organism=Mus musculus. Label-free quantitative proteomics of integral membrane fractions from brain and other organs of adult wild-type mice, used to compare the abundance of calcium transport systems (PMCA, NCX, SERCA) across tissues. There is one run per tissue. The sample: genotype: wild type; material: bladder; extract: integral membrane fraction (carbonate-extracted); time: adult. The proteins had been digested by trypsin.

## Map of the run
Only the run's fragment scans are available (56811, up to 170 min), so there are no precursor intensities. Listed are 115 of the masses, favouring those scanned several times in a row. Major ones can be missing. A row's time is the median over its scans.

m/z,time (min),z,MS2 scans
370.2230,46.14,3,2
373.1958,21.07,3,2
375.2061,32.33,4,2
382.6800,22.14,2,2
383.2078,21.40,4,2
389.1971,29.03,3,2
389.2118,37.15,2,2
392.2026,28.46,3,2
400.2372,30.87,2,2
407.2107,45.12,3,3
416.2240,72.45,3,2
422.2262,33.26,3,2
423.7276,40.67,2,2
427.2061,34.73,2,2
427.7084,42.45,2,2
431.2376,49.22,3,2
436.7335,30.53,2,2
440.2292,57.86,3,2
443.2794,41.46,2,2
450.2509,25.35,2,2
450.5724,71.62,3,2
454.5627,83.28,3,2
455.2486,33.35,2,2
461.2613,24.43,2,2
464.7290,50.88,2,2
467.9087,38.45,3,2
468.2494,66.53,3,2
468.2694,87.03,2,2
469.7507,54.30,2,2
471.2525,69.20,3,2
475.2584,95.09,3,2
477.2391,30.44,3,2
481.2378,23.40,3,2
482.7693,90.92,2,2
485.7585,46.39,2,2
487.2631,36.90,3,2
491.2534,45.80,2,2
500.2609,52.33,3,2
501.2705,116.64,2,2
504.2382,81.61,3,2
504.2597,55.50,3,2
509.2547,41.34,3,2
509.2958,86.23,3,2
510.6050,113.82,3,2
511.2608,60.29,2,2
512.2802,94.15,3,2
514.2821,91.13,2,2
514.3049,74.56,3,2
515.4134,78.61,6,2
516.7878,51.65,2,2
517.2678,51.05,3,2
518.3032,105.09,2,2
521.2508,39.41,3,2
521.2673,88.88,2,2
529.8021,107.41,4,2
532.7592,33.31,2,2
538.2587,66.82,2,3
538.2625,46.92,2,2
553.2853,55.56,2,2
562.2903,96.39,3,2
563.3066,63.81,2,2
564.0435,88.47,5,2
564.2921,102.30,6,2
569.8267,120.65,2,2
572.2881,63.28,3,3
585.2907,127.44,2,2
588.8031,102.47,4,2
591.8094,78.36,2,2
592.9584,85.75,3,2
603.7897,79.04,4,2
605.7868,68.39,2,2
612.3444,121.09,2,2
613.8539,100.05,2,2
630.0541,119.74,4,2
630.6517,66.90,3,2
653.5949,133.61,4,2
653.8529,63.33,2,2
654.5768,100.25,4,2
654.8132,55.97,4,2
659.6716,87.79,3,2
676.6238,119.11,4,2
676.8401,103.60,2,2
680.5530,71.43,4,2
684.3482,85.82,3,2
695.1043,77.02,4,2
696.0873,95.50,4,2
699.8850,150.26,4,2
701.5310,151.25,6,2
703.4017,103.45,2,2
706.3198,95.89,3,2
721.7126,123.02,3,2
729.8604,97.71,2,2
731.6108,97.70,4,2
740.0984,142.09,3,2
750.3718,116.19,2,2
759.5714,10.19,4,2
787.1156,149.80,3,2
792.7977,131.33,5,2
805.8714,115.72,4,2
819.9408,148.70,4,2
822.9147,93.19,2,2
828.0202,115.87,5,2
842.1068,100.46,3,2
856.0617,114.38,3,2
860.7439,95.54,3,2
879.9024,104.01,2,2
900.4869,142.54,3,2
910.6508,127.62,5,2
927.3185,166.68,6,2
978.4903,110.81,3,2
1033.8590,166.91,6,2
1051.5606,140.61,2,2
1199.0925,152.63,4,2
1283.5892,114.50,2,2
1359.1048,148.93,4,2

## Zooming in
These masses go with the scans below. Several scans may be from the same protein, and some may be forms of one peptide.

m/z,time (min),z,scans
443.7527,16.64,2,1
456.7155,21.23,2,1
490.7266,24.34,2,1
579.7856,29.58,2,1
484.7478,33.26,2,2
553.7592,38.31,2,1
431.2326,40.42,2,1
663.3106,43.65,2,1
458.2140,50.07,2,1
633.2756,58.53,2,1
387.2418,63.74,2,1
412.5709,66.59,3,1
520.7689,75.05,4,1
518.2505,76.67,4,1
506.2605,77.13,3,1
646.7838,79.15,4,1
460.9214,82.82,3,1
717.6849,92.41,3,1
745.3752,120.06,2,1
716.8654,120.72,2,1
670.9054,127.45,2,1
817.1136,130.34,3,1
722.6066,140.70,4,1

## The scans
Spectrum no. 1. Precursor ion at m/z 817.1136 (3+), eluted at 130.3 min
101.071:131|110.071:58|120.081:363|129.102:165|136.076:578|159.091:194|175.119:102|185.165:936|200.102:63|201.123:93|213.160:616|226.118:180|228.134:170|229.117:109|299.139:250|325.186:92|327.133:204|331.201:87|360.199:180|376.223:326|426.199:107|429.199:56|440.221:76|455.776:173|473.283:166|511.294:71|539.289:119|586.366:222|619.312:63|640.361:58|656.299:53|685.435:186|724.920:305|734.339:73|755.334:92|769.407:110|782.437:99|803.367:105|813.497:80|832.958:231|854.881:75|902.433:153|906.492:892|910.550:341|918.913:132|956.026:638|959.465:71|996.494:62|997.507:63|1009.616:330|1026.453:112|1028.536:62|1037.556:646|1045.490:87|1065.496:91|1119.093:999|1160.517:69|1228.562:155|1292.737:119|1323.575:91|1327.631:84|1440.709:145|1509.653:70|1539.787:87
Fragment ions: y20++ (1119.093); a2+ (185.165); y17++ (906.492); y19++ (1037.556); y18++ (956.026); b2+ (213.160); Y immonium (136.076); F immonium (120.081); y9+ (910.550); y10+ (1009.616); b3+ (376.223); y14++ (724.920); internal YY-CO (299.139); y16++ (832.958); y6+ (586.366); internal YY (327.133); y7+ (685.435); y4+ (360.199); internal PQ (226.118); y9++ (455.776); internal QV (228.134); y5+ (473.283); b12+ (1440.709); Q immonium (101.071); b4+ (539.289); y13+ (1292.737); internal YYV (426.199); y1+ (175.119); y15++ (782.437); internal VPQ (325.186); b13+ (1539.787); y8+ (813.497); internal IYY (440.221); a4+ (511.294); b10-NH3++ (619.312)
Candidate sequences:
  VIYYVFTDRPADVPQVILGAGR [high, 99%]
From: Histo-blood group ABO system transferase (Abo, P38649)

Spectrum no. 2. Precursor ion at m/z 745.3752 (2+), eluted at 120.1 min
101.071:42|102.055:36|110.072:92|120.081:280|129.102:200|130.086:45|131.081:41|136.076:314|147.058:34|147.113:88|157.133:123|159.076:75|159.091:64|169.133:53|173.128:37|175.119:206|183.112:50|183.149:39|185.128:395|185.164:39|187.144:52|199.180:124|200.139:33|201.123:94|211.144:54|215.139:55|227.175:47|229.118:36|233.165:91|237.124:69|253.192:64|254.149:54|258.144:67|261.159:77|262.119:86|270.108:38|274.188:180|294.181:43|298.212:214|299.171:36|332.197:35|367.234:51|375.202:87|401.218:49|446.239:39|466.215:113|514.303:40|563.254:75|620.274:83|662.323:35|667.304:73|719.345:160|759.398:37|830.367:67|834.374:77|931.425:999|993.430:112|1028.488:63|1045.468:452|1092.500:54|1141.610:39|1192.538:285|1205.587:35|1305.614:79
Fragment ions: y7+ (931.425); y8+ (1045.468); b2+ (185.128); y9+ (1192.538); F immonium (120.081); b3+ (298.212); y1+ (175.119); y5+ (719.345); a2+ (157.133); y7++ (466.215); internal LF-CO (233.165); internal LFN (375.202); internal FN (262.119); y4+ (620.274); y10+ (1305.614); internal LF (261.159); y6+ (834.374); W immonium (159.091); internal ALFN (446.239); internal ALF (332.197)
Candidate sequences:
  LALFNPDVSWD(+57.02)R [low, 55%]
  LALFNPD(+57.02)VSWDR [very low, 15%]
Too few site-determining ions to place the modification firmly.
From: Cytochrome c oxidase subunit NDUFA4 (Ndufa4, Q62425), if the peptide is right

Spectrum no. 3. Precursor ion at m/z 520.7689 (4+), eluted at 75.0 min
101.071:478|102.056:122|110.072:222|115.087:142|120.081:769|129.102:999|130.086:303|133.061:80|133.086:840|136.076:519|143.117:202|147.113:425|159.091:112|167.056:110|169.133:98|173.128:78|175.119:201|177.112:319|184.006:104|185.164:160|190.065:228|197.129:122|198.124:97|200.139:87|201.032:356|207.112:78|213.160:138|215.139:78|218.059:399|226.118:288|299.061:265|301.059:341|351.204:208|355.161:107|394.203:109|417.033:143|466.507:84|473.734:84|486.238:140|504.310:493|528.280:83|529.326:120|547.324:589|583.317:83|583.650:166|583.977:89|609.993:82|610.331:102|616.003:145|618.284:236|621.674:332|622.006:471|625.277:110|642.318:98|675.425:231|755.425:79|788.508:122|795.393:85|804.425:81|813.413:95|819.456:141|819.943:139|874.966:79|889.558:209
Fragment ions: y1-H2O+ (129.102); F immonium (120.081); y5+ (547.324); Q immonium (101.071); y16+++ isotope (622.006); y1+ (147.113); b2+ (218.059); y16+++ (621.674); y1-NH3+ (130.086); y6+ (675.425); a2+ (190.065); y8+ (889.558); y3+ (351.204); y14++ (819.456); y7+ (788.508); E immonium (102.056); internal PQE (355.161); y16++++ (466.507); y15-NH3++ (874.966)
Candidate sequences:
  GC(+57.02)PQEKEQSFTIKPVGFK [fairly high, 90%]
From: Integrin beta-3 (Itgb3, O54890)

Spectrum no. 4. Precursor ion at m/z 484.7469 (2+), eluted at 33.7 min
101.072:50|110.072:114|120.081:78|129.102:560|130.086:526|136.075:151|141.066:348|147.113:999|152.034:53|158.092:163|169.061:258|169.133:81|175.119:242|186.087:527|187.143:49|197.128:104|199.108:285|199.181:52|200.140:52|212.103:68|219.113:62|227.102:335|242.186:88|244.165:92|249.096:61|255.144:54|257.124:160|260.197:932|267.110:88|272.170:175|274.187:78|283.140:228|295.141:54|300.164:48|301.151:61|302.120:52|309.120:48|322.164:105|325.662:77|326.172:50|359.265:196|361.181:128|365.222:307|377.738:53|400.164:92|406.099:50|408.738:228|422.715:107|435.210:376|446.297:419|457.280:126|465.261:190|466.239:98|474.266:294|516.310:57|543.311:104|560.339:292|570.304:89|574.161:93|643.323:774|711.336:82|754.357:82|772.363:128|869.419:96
Fragment ions: y1+ (147.113); y5+ (643.323); y1-H2O+ (129.102); y1-NH3+ (130.086); y7++ (435.210); y6+ (772.363); y5++ (322.164); b2+ (197.128); y7+ (869.419); internal PC(+71.04)Q (400.164); y2+ (244.165); y6-H2O+ (754.357); a2+ (169.133); b3+ (326.172); Q immonium (101.072)
Candidate sequences:
  VPEPC(+71.04)QPK [medium, 70%]
From: Cornifin-A (Sprr1a, Q62266), if the peptide is right

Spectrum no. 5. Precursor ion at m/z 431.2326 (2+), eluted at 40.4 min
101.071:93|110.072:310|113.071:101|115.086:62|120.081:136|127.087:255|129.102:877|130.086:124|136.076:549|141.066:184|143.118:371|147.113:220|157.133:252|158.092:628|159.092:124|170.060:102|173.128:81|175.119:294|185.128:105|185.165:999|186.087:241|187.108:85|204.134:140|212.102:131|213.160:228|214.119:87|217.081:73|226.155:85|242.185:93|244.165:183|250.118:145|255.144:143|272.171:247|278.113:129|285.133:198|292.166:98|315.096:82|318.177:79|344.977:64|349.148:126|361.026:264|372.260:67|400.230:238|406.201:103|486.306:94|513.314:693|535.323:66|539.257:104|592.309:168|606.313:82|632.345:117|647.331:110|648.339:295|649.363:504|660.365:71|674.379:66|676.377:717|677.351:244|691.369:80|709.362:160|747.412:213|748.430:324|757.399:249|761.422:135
Fragment ions: y5+ (676.377); y4+ (513.314); a2+ (158.092); Y immonium (136.076); y1+ (175.119); y2+ (272.171); b2+ (186.087); y3+ (400.230); y6+ (747.412); y2-NH3+ (255.144); b3+ (349.148); Q immonium (101.071)
Candidate sequences:
  NAYLQPR [high, 99%]
From: Histo-blood group ABO system transferase (Abo, P38649)

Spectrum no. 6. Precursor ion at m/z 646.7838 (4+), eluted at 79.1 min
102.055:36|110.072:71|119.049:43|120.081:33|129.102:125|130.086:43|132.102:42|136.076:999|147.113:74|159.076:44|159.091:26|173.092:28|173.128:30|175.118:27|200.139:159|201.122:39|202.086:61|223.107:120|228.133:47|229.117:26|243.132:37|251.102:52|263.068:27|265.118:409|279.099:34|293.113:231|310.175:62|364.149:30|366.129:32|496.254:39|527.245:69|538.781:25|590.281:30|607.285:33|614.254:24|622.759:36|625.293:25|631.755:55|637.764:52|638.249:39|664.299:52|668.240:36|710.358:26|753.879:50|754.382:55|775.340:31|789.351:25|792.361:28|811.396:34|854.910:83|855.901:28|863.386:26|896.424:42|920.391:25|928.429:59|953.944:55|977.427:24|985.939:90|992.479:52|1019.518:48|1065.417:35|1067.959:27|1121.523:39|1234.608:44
Fragment ions: Y immonium (136.076); a2+ (265.118); b2+ (293.113); internal SY-CO (223.107); y17++ (985.939); y15++ (854.910); H immonium (110.072); y4+ (527.245); y16++ (928.429); y13++ isotope (754.382); y17-CH4SO++ (953.944); y8+ (992.479); y5+ (664.299); internal SY (251.102); y13++ (753.879); internal AS (159.076); y10+ (1234.608); y1+ (132.102); y16-CH4SO++ (896.424); y9+ (1121.523); internal SL (201.122); y2-H2O+ (243.132); E immonium (102.055); internal YD (279.099); y14++ (811.396); internal SYD (366.129); b20+++ (775.340); b3+ (364.149); internal SL-CO (173.128); y6+ (792.361); internal DM(+15.99) (263.068); y12++ (710.358); y17-NH3++ (977.427)
Candidate sequences:
  YEASYDM(+15.99)SDSGKLESLQHHEEL [high, 99%]
From: ATP-dependent 6-phosphofructokinase, platelet type (Pfkp, Q9WUA3)

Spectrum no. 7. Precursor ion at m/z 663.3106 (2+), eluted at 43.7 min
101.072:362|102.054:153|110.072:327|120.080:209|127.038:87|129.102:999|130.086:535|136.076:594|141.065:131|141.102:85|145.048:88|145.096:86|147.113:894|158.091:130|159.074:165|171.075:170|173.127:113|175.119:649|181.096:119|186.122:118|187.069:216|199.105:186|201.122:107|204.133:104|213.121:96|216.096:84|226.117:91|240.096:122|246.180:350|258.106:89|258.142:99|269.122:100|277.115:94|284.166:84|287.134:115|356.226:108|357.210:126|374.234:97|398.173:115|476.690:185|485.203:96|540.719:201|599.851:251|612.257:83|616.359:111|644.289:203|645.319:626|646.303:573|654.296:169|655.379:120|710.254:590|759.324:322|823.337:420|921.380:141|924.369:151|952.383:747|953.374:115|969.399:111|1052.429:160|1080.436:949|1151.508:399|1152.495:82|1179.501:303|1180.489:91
Fragment ions: y1-H2O+ (129.102); b8+ (1080.436); y1+ (147.113); b7+ (952.383); Y immonium (136.076); b5+ (710.254); y1-NH3+ (130.086); b6+ (823.337); a9+ (1151.508); Q immonium (101.072); y2+ (246.180); b9+ (1179.501); b8++ (540.719); b7++ (476.690); parent-H2O++ (654.296); E immonium (102.054); y3-NH3+ (357.210); internal EQ-H2O (240.096); y5+ (616.359); y3-H2O+ (356.226); y3+ (374.234); internal EQ (258.106)
Candidate sequences:
  YC(+57.02)RDDIEQVK [high, 99%]
From: Integrin beta-3 (Itgb3, O54890)

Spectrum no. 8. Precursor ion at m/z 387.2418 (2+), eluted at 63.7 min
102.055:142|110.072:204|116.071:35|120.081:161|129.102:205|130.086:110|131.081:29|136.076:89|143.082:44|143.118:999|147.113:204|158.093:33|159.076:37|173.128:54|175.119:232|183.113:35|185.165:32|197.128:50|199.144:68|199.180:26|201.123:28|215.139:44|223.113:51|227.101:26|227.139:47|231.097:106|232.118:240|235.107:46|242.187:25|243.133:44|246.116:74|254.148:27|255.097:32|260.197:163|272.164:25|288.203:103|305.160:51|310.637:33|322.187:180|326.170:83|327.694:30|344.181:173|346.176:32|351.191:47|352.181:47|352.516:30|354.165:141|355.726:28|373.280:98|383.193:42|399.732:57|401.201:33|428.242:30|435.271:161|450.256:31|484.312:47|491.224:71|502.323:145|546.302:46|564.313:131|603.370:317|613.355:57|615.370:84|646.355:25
Fragment ions: y1-H2O+ (129.102); y1+ (147.113); y6-NH3++ (322.187); y2+ (260.197); y4+ (502.323); E immonium (102.055); y1-NH3+ (130.086); y3+ (373.280); a2+ (173.128); y4-H2O+ (484.312); b4-H2O+ (383.193); b2-H2O+ (183.113); b4+ (401.201); b2+ (201.123); b3-H2O+ (254.148); b3+ (272.164); y2-H2O+ (242.187)
Candidate sequences:
  LSAELLK [medium, 65%]

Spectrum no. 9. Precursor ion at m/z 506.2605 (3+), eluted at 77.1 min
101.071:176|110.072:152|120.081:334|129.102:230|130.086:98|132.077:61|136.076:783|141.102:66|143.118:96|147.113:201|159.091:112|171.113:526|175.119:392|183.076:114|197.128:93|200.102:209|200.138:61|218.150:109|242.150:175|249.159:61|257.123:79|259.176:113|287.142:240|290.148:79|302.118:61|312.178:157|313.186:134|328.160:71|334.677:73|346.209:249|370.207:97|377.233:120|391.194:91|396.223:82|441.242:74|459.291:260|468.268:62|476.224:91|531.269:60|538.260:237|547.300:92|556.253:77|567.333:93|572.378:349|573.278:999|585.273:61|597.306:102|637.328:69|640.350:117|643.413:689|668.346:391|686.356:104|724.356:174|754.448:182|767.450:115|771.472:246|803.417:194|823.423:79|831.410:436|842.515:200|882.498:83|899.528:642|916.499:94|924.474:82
Fragment ions: y4+ (573.278); Y immonium (136.076); b7+ (831.410); y1+ (175.119); b6+ (668.346); y4++ (287.142); a7+ (803.417); Q immonium (101.071); a6+ (640.350); W immonium (159.091); y5+ (686.356); b5+ (597.306); y3+ (476.224); y2+ (290.148); y4-NH3+ (556.253); b6++ (334.677)
Candidate sequences:
  RPQSQAYIPWDR [high, 99%]
From: Histo-blood group ABO system transferase (Abo, P38649)
Further peaks fit a co-eluting peptide: LGAQALLGAAK [z=2] - y1+ (147.113); b2+ (171.113); y2+ (218.150); b3+ (242.150); y4+ (346.209); b4+ (370.207); b5+ (441.242); y5+ (459.291); y6+ (572.378); y7+ (643.413); y8+ (771.472); y10+ (899.528)

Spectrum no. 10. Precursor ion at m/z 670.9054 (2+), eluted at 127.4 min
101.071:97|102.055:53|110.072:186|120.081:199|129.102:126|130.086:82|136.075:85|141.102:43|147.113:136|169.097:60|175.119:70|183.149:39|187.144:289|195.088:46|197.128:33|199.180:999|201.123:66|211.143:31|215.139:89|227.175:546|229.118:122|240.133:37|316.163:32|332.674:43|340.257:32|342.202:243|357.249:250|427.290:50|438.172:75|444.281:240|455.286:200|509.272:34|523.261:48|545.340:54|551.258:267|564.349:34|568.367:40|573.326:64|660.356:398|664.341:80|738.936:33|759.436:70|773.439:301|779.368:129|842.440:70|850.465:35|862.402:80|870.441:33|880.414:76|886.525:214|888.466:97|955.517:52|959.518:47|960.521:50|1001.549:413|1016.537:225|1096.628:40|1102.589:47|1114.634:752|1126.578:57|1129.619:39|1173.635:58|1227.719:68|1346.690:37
Fragment ions: a2+ (199.180); y10+ (1114.634); b2+ (227.175); y9+ (1001.549); y6+ (660.356); y7+ (773.439); y3+ (357.249); internal ILD (342.202); y4+ (444.281); y8+ (886.525); b4+ (455.286); y1+ (147.113); y1-H2O+ (129.102); internal LD (229.118); y1-NH3+ (130.086); y11+ (1227.719); internal IS (201.123); y5+ (573.326); E immonium (102.055); a4+ (427.290); b5+ (568.367); y10-H2O+ (1096.628); internal PI-CO (183.149); b3+ (340.257); internal PI (211.143)
Candidate sequences:
  IILDLISESPIK [high, 99%]
From: Heterogeneous nuclear ribonucleoprotein K (Hnrnpk, P61979)
Further peaks fit a co-eluting peptide: HGENIIDTLGAEVDRLEK [z=3] - b2+ (195.088); b4+ (438.172); y4+ (545.340); b5+ (551.258); b6+ (664.341); y6+ (759.436); b7+ (779.368); b8+ (880.414); y8+ (959.518); y9+ (1016.537); y10+ (1129.619)

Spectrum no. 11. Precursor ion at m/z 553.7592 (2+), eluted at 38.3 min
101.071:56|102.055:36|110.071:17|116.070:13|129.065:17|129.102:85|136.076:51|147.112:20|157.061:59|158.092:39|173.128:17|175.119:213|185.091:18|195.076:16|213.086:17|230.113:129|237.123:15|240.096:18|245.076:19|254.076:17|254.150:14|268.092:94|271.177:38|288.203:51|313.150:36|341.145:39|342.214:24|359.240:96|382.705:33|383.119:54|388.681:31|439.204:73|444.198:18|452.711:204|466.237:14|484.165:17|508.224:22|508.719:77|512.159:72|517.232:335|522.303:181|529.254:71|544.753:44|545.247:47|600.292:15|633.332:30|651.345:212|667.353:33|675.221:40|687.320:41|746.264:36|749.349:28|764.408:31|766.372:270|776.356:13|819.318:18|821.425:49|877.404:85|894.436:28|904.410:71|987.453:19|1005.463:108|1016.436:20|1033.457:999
Fragment ions: y1+ (175.119); b3+ (230.113); y3+ (359.240); y7+ (877.404); y7++ (439.204); y2+ (288.203); parent-NH3++ (545.247); parent-H2O++ (544.753); y1-NH3+ (158.092); b4-H2O+ (341.145); y2-NH3+ (271.177); E immonium (102.055); y3-NH3+ (342.214); b8+ (819.318)
Candidate sequences:
  AASEEMEALR [fairly high, 90%]
From: Disks large homolog 5 (Dlg5, E9Q9R9)

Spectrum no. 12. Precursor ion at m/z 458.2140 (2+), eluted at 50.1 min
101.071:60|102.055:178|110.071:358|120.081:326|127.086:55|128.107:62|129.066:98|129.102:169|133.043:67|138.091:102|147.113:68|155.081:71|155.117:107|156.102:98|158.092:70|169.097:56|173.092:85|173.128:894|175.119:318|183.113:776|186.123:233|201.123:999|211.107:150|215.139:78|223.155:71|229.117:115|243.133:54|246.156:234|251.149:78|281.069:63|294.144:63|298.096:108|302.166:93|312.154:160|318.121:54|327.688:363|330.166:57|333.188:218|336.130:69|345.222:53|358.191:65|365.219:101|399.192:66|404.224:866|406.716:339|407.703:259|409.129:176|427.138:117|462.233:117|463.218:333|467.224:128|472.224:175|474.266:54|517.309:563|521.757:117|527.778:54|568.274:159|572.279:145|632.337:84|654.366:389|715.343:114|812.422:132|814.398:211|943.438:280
Fragment ions: F immonium (120.081); y1+ (175.119); a1+ (102.055); y4+ (568.274); y3+ (467.224); y5+ (715.343); a2+ (173.092); y1-NH3+ (158.092)
Candidate sequences:
  EAFTYER [fairly high, 90%]
From: Histo-blood group ABO system transferase (Abo, P38649)
Further peaks fit a co-eluting peptide: EVTVEC(+57.02)HIAGTR [z=3] - b2+ (229.117); b3+ (330.166); y3+ (333.188); y4+ (404.224); y5+ (517.309); y6+ (654.366); y7+ (814.398); y8+ (943.438)

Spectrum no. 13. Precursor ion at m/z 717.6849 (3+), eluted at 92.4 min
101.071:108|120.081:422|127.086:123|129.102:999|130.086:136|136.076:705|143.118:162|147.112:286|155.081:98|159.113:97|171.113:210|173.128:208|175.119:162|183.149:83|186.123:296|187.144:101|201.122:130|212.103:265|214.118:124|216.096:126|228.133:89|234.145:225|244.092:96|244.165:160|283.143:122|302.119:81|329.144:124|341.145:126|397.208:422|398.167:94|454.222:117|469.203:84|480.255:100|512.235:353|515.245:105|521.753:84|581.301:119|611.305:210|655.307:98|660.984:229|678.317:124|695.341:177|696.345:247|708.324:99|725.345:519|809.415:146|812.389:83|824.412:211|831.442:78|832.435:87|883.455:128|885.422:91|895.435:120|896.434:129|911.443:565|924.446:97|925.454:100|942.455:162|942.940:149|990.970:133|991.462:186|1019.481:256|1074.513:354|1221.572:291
Fragment ions: y1-H2O+ (129.102); Y immonium (136.076); y8+ (911.443); y6+ (725.345); F immonium (120.081); y3+ (397.208); y9+ (1074.513); y4+ (512.235); internal VN-CO (186.123); y10+ (1221.572); y1+ (147.112); internal PN (212.103); y17++ (1019.481); y16+++ (660.984); y2+ (234.145); y7+ (824.412); b2+ (171.113); y5+ (611.305); a2+ (143.118); y1-NH3+ (130.086); y16++ (990.970); internal PNE (341.145); internal NE-CO (216.096); internal VN (214.118); internal NVD (329.144); internal GP-CO (127.086); Q immonium (101.071); y6-NH3+ (708.324); internal GP (155.081); b11-H2O++ (655.307); internal NE (244.092); internal GPNE (398.167); y14++ (885.422); internal PNEQ (469.203); y13-NH3++ (812.389)
Candidate sequences:
  LGPNEQYKFYSVNVDYSK [high, 99%]
From: Cytochrome c oxidase subunit NDUFA4 (Ndufa4, Q62425)

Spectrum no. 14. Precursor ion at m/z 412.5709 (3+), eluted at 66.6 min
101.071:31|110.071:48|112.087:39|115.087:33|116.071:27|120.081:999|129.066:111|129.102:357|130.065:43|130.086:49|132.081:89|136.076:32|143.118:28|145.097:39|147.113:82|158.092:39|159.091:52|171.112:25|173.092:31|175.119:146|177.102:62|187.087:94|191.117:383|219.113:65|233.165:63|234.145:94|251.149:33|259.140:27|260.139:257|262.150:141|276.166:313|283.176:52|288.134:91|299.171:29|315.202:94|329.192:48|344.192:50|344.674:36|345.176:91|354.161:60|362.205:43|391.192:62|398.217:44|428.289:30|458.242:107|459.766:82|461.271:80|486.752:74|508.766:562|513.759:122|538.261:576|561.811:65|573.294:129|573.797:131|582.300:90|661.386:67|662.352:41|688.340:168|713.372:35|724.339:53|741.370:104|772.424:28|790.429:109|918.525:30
Fragment ions: F immonium (120.081); y1-H2O+ (129.102); y7+ (790.429); y2+ (234.145); y3-NH3+ (345.176); y1+ (147.113); y8++ (459.766); y4+ (461.271); y6+ (661.386); y10++ (561.811); y3-H2O+ (344.192); y1-NH3+ (130.086); y3+ (362.205); b6+ (662.352); y3-NH3++ (173.092); Q immonium (101.071); y8+ (918.525); y7-H2O+ (772.424); a2+ (143.118); b2+ (171.112)
Candidate sequences:
  LGFKESLVQSK [high, 99%]
From: Protein FAM210B, mitochondrial (Fam210b, Q9D8B6)

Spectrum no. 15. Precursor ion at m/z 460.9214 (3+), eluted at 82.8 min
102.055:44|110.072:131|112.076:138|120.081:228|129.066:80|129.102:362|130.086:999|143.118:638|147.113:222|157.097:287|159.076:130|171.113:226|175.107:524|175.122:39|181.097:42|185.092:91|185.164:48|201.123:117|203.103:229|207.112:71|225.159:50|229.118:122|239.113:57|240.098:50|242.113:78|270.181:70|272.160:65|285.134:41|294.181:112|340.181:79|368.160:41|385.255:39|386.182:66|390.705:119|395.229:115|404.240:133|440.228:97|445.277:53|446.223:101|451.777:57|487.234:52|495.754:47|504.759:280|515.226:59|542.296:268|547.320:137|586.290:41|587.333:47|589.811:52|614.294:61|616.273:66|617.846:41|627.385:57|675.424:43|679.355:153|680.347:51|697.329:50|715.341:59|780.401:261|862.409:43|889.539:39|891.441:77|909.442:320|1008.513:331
Against scan 3, this peptide measures about 699.30 Da lighter. Recurring here: that scan's y1+, y5+, y6+ and y8+.
Fragment ions: y1-NH3+ (130.086); y1-H2O+ (129.102); F immonium (120.081); y1+ (147.113); y5+ (547.320); y2+ (294.181); y8++ (445.277); b2-H2O+ (240.098); a1+ (102.055); y6+ (675.424); y11-NH3++ (617.846); y8+ (889.539)
Candidate sequences:
  EQSFTIKPVGFK [fairly high, 90%]
From: Integrin beta-3 (Itgb3, O54890)
Further peaks fit a co-eluting peptide: TTGIVETHFTFK [z=3] - b2+ (203.103); y3+ (395.229); y4+ (542.296); y5+ (679.355); y6+ (780.401); y7+ (909.442); y8+ (1008.513)

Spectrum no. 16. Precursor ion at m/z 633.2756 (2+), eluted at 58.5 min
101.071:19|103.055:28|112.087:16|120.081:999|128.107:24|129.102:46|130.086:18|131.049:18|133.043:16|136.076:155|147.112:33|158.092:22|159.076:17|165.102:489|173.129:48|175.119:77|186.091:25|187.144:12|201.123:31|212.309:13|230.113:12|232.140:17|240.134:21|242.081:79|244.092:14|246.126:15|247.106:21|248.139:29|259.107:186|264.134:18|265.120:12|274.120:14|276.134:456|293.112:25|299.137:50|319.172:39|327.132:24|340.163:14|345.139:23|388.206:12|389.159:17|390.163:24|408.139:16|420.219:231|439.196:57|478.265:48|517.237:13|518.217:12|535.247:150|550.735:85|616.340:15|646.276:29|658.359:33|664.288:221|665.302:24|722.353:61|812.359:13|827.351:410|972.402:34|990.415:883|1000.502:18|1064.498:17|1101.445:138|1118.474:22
Fragment ions: F immonium (120.081); y8+ (990.415); b2+ (276.134); y7+ (827.351); y4+ (420.219); y6+ (664.288); b2-NH3+ (259.107); Y immonium (136.076); y5+ (535.247); y9-NH3+ (1101.445); y9-H2O++ (550.735); y1+ (175.119); b3+ (439.196); internal YY-CO (299.137); y3+ (319.172); y8-H2O+ (972.402); y6-H2O+ (646.276); a2+ (248.139); internal YE (293.112); internal YY (327.132); y1-NH3+ (158.092); y9+ (1118.474); Q immonium (101.071); y2+ (232.140); R-NH3 immonium (112.087); internal YED (408.139); y5-H2O+ (517.237); y5-NH3+ (518.217); internal YE-CO (265.120)
Candidate sequences:
  FQYYEDTSGR [high, 99%]
From: Integrin beta-3 (Itgb3, O54890)

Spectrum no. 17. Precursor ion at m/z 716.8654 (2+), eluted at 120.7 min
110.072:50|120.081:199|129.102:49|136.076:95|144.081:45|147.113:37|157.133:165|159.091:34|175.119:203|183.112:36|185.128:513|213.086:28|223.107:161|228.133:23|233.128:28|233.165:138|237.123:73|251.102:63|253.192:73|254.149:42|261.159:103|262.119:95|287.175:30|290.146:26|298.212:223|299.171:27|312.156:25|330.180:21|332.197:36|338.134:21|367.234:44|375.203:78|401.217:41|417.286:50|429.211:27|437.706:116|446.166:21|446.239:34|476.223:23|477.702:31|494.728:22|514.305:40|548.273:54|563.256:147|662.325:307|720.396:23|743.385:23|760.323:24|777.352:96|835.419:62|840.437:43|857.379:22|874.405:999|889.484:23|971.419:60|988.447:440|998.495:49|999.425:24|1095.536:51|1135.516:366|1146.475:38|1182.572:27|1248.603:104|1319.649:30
Fragment ions: y7+ (874.405); b2+ (185.128); y8+ (988.447); y9+ (1135.516); y5+ (662.325); b3+ (298.212); y1+ (175.119); F immonium (120.081); a2+ (157.133); y4+ (563.256); internal LF-CO (233.165); y7++ (437.706); y10+ (1248.603); internal LF (261.159); y6+ (777.352); internal FN (262.119); internal LFN (375.203); y8-NH3+ (971.419); internal ALF (332.197); internal ALFN (446.239); W immonium (159.091); y11+ (1319.649); internal PD (213.086); y2+ (290.146); internal PDV (312.156); y6-NH3+ (760.323); y3+ (476.223); y7-NH3+ (857.379); y8++ (494.728)
Candidate sequences:
  LALFNPDVSWDR [high, 99%]
From: Cytochrome c oxidase subunit NDUFA4 (Ndufa4, Q62425)
Further peaks fit a co-eluting peptide: SYSPYDMLESIK [z=2] - y1+ (147.113); b2+ (251.102); b3+ (338.134); y6+ (720.396); y7+ (835.419); y9+ (1095.536); y10+ (1182.572)

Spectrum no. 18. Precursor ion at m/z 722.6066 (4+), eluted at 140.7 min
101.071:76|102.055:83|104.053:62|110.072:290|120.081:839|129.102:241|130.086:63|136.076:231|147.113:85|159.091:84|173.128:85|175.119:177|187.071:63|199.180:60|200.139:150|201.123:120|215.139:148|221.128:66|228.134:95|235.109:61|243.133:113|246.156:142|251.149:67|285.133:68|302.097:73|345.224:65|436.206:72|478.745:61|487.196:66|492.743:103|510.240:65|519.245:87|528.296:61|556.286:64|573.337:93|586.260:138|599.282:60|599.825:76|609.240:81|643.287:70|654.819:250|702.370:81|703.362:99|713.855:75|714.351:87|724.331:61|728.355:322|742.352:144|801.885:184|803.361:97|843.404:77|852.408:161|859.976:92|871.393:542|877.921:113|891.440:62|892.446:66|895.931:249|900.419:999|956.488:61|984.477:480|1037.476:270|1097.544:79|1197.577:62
Fragment ions: y8+ (900.419); F immonium (120.081); b8+ (871.393); b9+ (984.477); y13++ (728.355); H immonium (110.072); y9+ (1037.476); y12++ (654.819); y16++ (895.931); Y immonium (136.076); y14++ (801.885); y1+ (175.119); y15++ (852.408); internal TL (215.139); b7+ (742.352); b5+ (586.260); internal LS (201.123); internal EI (243.133); b9++ (492.743); y7+ (803.361); y9++ (519.245); internal LS-CO (173.128); E immonium (102.055); b10+ (1097.544); y15-H2O++ (843.404); b8++ (436.206); b6+ (643.287); internal LH (251.149); b4+ (487.196); y9-H2O++ (510.240); b2+ (235.109); a9+ (956.488); b7-H2O+ (724.331); y5+ (599.282)
Candidate sequences:
  FSDHVGVEILSTFFGTLHPGFYSSSR [high, 99%]
From: Histo-blood group ABO system transferase (Abo, P38649)

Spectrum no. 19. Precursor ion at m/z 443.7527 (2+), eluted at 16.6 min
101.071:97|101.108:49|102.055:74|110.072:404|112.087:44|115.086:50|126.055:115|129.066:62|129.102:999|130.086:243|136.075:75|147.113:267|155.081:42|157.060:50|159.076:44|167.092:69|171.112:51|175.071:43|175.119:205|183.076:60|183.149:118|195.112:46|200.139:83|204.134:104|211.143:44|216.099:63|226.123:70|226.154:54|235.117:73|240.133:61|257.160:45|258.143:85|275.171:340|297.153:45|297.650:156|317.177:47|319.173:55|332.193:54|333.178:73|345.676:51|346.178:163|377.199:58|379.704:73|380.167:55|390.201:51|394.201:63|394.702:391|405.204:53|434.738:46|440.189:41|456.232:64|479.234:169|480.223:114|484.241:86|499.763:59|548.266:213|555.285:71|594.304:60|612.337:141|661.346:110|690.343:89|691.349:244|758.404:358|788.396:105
Fragment ions: y1-H2O+ (129.102); y7+ (758.404); y1+ (147.113); y1-NH3+ (130.086); y5+ (548.266); y6+ (661.346); y2+ (204.134); Q immonium (101.071); y7++ (379.704); b2+ (226.154); y3+ (332.193); a1+ (101.108)
Candidate sequences:
  KPITDQGK [high, 99%]
From: SUMO/sentrin specific peptidase 2-like 2A (Semp2l2a, G3X9P9)

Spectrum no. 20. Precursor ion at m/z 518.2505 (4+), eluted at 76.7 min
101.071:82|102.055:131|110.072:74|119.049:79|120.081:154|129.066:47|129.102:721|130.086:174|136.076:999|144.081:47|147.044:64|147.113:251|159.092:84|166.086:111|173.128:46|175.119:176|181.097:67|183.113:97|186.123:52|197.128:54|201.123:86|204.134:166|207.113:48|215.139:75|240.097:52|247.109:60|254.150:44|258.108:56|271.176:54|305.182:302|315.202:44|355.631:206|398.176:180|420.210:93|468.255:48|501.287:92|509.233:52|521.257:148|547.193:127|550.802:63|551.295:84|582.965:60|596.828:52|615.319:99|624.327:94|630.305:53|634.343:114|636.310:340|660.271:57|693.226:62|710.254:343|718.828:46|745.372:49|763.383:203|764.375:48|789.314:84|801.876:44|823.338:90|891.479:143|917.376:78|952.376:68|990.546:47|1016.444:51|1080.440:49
Relative to scan 7, the neutral mass is about 744.37 Da heavier. Recurring here: that scan's b5+, b6+, b7+, b8+ and y1+. Moved by the same mass: scan 7's y2+ to 990.546 (y9+ here).
Fragment ions: Y immonium (136.076); y1-H2O+ (129.102); b5+ (710.254); y16+++ (636.310); y3+ (305.182); y1+ (147.113); b5++ (355.631); y7+ (763.383); y1-NH3+ (130.086); y2+ (204.134); y5+ (521.257); y8+ (891.479); E immonium (102.055); internal C(+57.02)RDD (547.193); y6+ (634.343); y11-H2O++ (615.319); y11++ (624.327); y4+ (420.210); b6+ (823.338); y10-NH3++ (551.295); Q immonium (101.071); internal LT (215.139); b7+ (952.376); y10-H2O++ (550.802); b5-NH3+ (693.226); y15+++ (582.965); internal EQ (258.108); internal LT-H2O (197.128); internal EQ-H2O (240.097); y2-H2O+ (186.123); y7-H2O+ (745.372); b8+ (1080.440); y9+ (990.546); b11++ (718.828)
Candidate sequences:
  YC(+57.02)RDDIEQVKELTDTGK [high, 99%]
From: Integrin beta-3 (Itgb3, O54890)

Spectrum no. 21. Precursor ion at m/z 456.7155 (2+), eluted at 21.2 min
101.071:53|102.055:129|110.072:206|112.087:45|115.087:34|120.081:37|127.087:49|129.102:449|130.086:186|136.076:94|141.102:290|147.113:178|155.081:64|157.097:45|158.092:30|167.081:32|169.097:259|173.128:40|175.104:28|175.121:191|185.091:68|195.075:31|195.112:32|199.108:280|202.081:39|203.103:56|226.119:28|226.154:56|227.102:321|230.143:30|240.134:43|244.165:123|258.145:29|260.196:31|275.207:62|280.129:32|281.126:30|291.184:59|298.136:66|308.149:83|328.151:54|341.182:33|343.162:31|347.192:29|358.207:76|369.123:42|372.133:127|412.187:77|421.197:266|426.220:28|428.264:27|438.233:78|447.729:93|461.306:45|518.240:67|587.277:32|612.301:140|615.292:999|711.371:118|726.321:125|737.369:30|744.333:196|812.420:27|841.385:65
Fragment ions: y5+ (615.292); y1-H2O+ (129.102); internal PE (227.102); a2+ (141.102); internal PE-CO (199.108); y7++ (421.197); b2+ (169.097); y6+ (744.333); y1-NH3+ (130.086); y1+ (147.113); E immonium (102.055); internal PC(+57.02)N (372.133); y6-H2O+ (726.321); y2+ (244.165); y5++ (308.149); y7-H2O++ (412.187); y3+ (358.207); y4+ (518.240); b3+ (298.136); y7+ (841.385); y2-H2O+ (226.154); y3-NH3+ (341.182); b3-H2O+ (280.129)
Candidate sequences:
  APEPC(+57.02)NPK [high, 99%]
From: Cornifin-A (Sprr1a, Q62266)

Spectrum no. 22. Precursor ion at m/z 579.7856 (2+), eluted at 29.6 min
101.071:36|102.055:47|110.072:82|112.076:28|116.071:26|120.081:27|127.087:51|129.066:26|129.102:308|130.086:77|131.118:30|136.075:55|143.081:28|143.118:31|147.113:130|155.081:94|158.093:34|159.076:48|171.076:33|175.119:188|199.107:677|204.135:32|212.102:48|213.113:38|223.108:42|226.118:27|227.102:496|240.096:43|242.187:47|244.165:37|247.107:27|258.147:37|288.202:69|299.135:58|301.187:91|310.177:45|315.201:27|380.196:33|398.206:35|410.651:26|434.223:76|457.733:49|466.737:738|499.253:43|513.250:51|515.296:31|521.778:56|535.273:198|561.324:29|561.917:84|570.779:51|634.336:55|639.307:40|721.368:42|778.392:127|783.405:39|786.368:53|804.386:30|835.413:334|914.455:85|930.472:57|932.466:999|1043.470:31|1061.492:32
Fragment ions: y10+ (932.466); y10++ (466.737); a2+ (199.107); b2+ (227.102); y9+ (835.413); y1-H2O+ (129.102); y5+ (535.273); y1+ (147.113); y8+ (778.392); internal PG (155.081); y10-H2O+ (914.455); y1-NH3+ (130.086); y4+ (434.223); internal PGGS (299.135); y6+ (634.336); internal PG-CO (127.087); parent-H2O++ (570.779); y10-H2O++ (457.733); internal PGG (212.102); internal TG (159.076); E immonium (102.055); internal PGGSVT (499.253); y7+ (721.368); y2-H2O+ (258.147); internal PGGSV (398.206)
Candidate sequences:
  PEPGGSVTGTEK [high, 99%]
From: Protein FAM210B, mitochondrial (Fam210b, Q9D8B6)

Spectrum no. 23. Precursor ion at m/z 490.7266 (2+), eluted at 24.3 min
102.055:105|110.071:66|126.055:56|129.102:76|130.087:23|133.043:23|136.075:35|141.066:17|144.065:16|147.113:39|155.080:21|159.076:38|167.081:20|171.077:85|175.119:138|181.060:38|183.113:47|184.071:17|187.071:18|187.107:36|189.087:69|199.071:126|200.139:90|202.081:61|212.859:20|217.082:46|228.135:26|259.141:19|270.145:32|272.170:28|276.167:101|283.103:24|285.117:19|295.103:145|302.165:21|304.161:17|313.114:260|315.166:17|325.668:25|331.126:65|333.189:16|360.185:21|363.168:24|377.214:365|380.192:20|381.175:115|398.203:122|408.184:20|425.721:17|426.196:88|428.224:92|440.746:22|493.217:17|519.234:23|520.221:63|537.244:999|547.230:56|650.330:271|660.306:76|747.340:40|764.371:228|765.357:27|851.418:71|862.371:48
Fragment ions: y4+ (537.244); y3+ (377.214); y5+ (650.330); b3-H2O+ (313.114); y6+ (764.371); y1+ (175.119); b2-H2O+ (199.071); a1+ (102.055); y2+ (276.167); internal NI-CO (200.139); b4-H2O+ (426.196); a2+ (189.087); b3+ (331.126); y4-NH3+ (520.221); internal SN (202.081); b2+ (217.082); y6-NH3+ (747.340); internal NI (228.135); y5++ (325.668); C(cam) immonium (133.043); y4-H2O+ (519.234); y3-NH3+ (360.185); y2-NH3+ (259.141); internal SN-H2O (184.071); internal SNI (315.166)
Candidate sequences:
  ESNIC(+57.02)TTR [high, 99%]
From: Integrin beta-3 (Itgb3, O54890)

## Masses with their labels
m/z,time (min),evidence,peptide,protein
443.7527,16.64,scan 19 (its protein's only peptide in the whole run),KPITDQGK,Semp2l2a (rests on one peptide)
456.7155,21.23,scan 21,APEPC(+57.02)NPK,Sprr1a
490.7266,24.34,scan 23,ESNIC(+57.02)TTR,Itgb3
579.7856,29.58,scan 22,PEPGGSVTGTEK,Fam210b
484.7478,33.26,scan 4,VPEPC(+71.04)QPK (uncertain),"Sprr1a, if the peptide is right"
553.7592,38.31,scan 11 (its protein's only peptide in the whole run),AASEEMEALR,Dlg5 (rests on one peptide)
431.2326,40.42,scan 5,NAYLQPR,Abo
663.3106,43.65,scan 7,YC(+57.02)RDDIEQVK,Itgb3
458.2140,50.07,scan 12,EAFTYER,Abo
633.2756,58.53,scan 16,FQYYEDTSGR,Itgb3
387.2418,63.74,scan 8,LSAELLK (uncertain),-
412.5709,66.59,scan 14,LGFKESLVQSK,Fam210b
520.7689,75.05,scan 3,GC(+57.02)PQEKEQSFTIKPVGFK,Itgb3
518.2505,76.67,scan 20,YC(+57.02)RDDIEQVKELTDTGK,Itgb3
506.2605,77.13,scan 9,RPQSQAYIPWDR,Abo
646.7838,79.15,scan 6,YEASYDM(+15.99)SDSGKLESLQHHEEL,Pfkp
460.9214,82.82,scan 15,EQSFTIKPVGFK,Itgb3
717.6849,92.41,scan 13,LGPNEQYKFYSVNVDYSK,Ndufa4
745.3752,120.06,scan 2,LALFNPDVSWD(+57.02)R (uncertain),"Ndufa4, if the peptide is right"
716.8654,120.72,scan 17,LALFNPDVSWDR,Ndufa4
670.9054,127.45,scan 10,IILDLISESPIK,Hnrnpk
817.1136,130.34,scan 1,VIYYVFTDRPADVPQVILGAGR,Abo
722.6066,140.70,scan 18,FSDHVGVEILSTFFGTLHPGFYSSSR,Abo

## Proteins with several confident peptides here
- Scans 1, 5, 9, 12 and 18: 5 peptides of Histo-blood group ABO system transferase (Abo, P38649). These scans cover residues 48-54, 126-147 and 195-239 of its 332 residues.
- Scans 3, 7, 15, 16, 20 and 23: 6 peptides of Integrin beta-3 (Itgb3, O54890). These scans cover residues 26-33, 430-447, 659-675 and 692-701 of its 787 residues.
- Scans 13 and 17: 2 peptides of Cytochrome c oxidase subunit NDUFA4 (Ndufa4, Q62425). These scans cover residues 36-47 and 57-74 of its 82 residues. Scan 2 may belong here too.
- Scans 14 and 22: 2 peptides of Protein FAM210B, mitochondrial (Fam210b, Q9D8B6). These scans cover residues 68-79 and 130-140 of its 190 residues.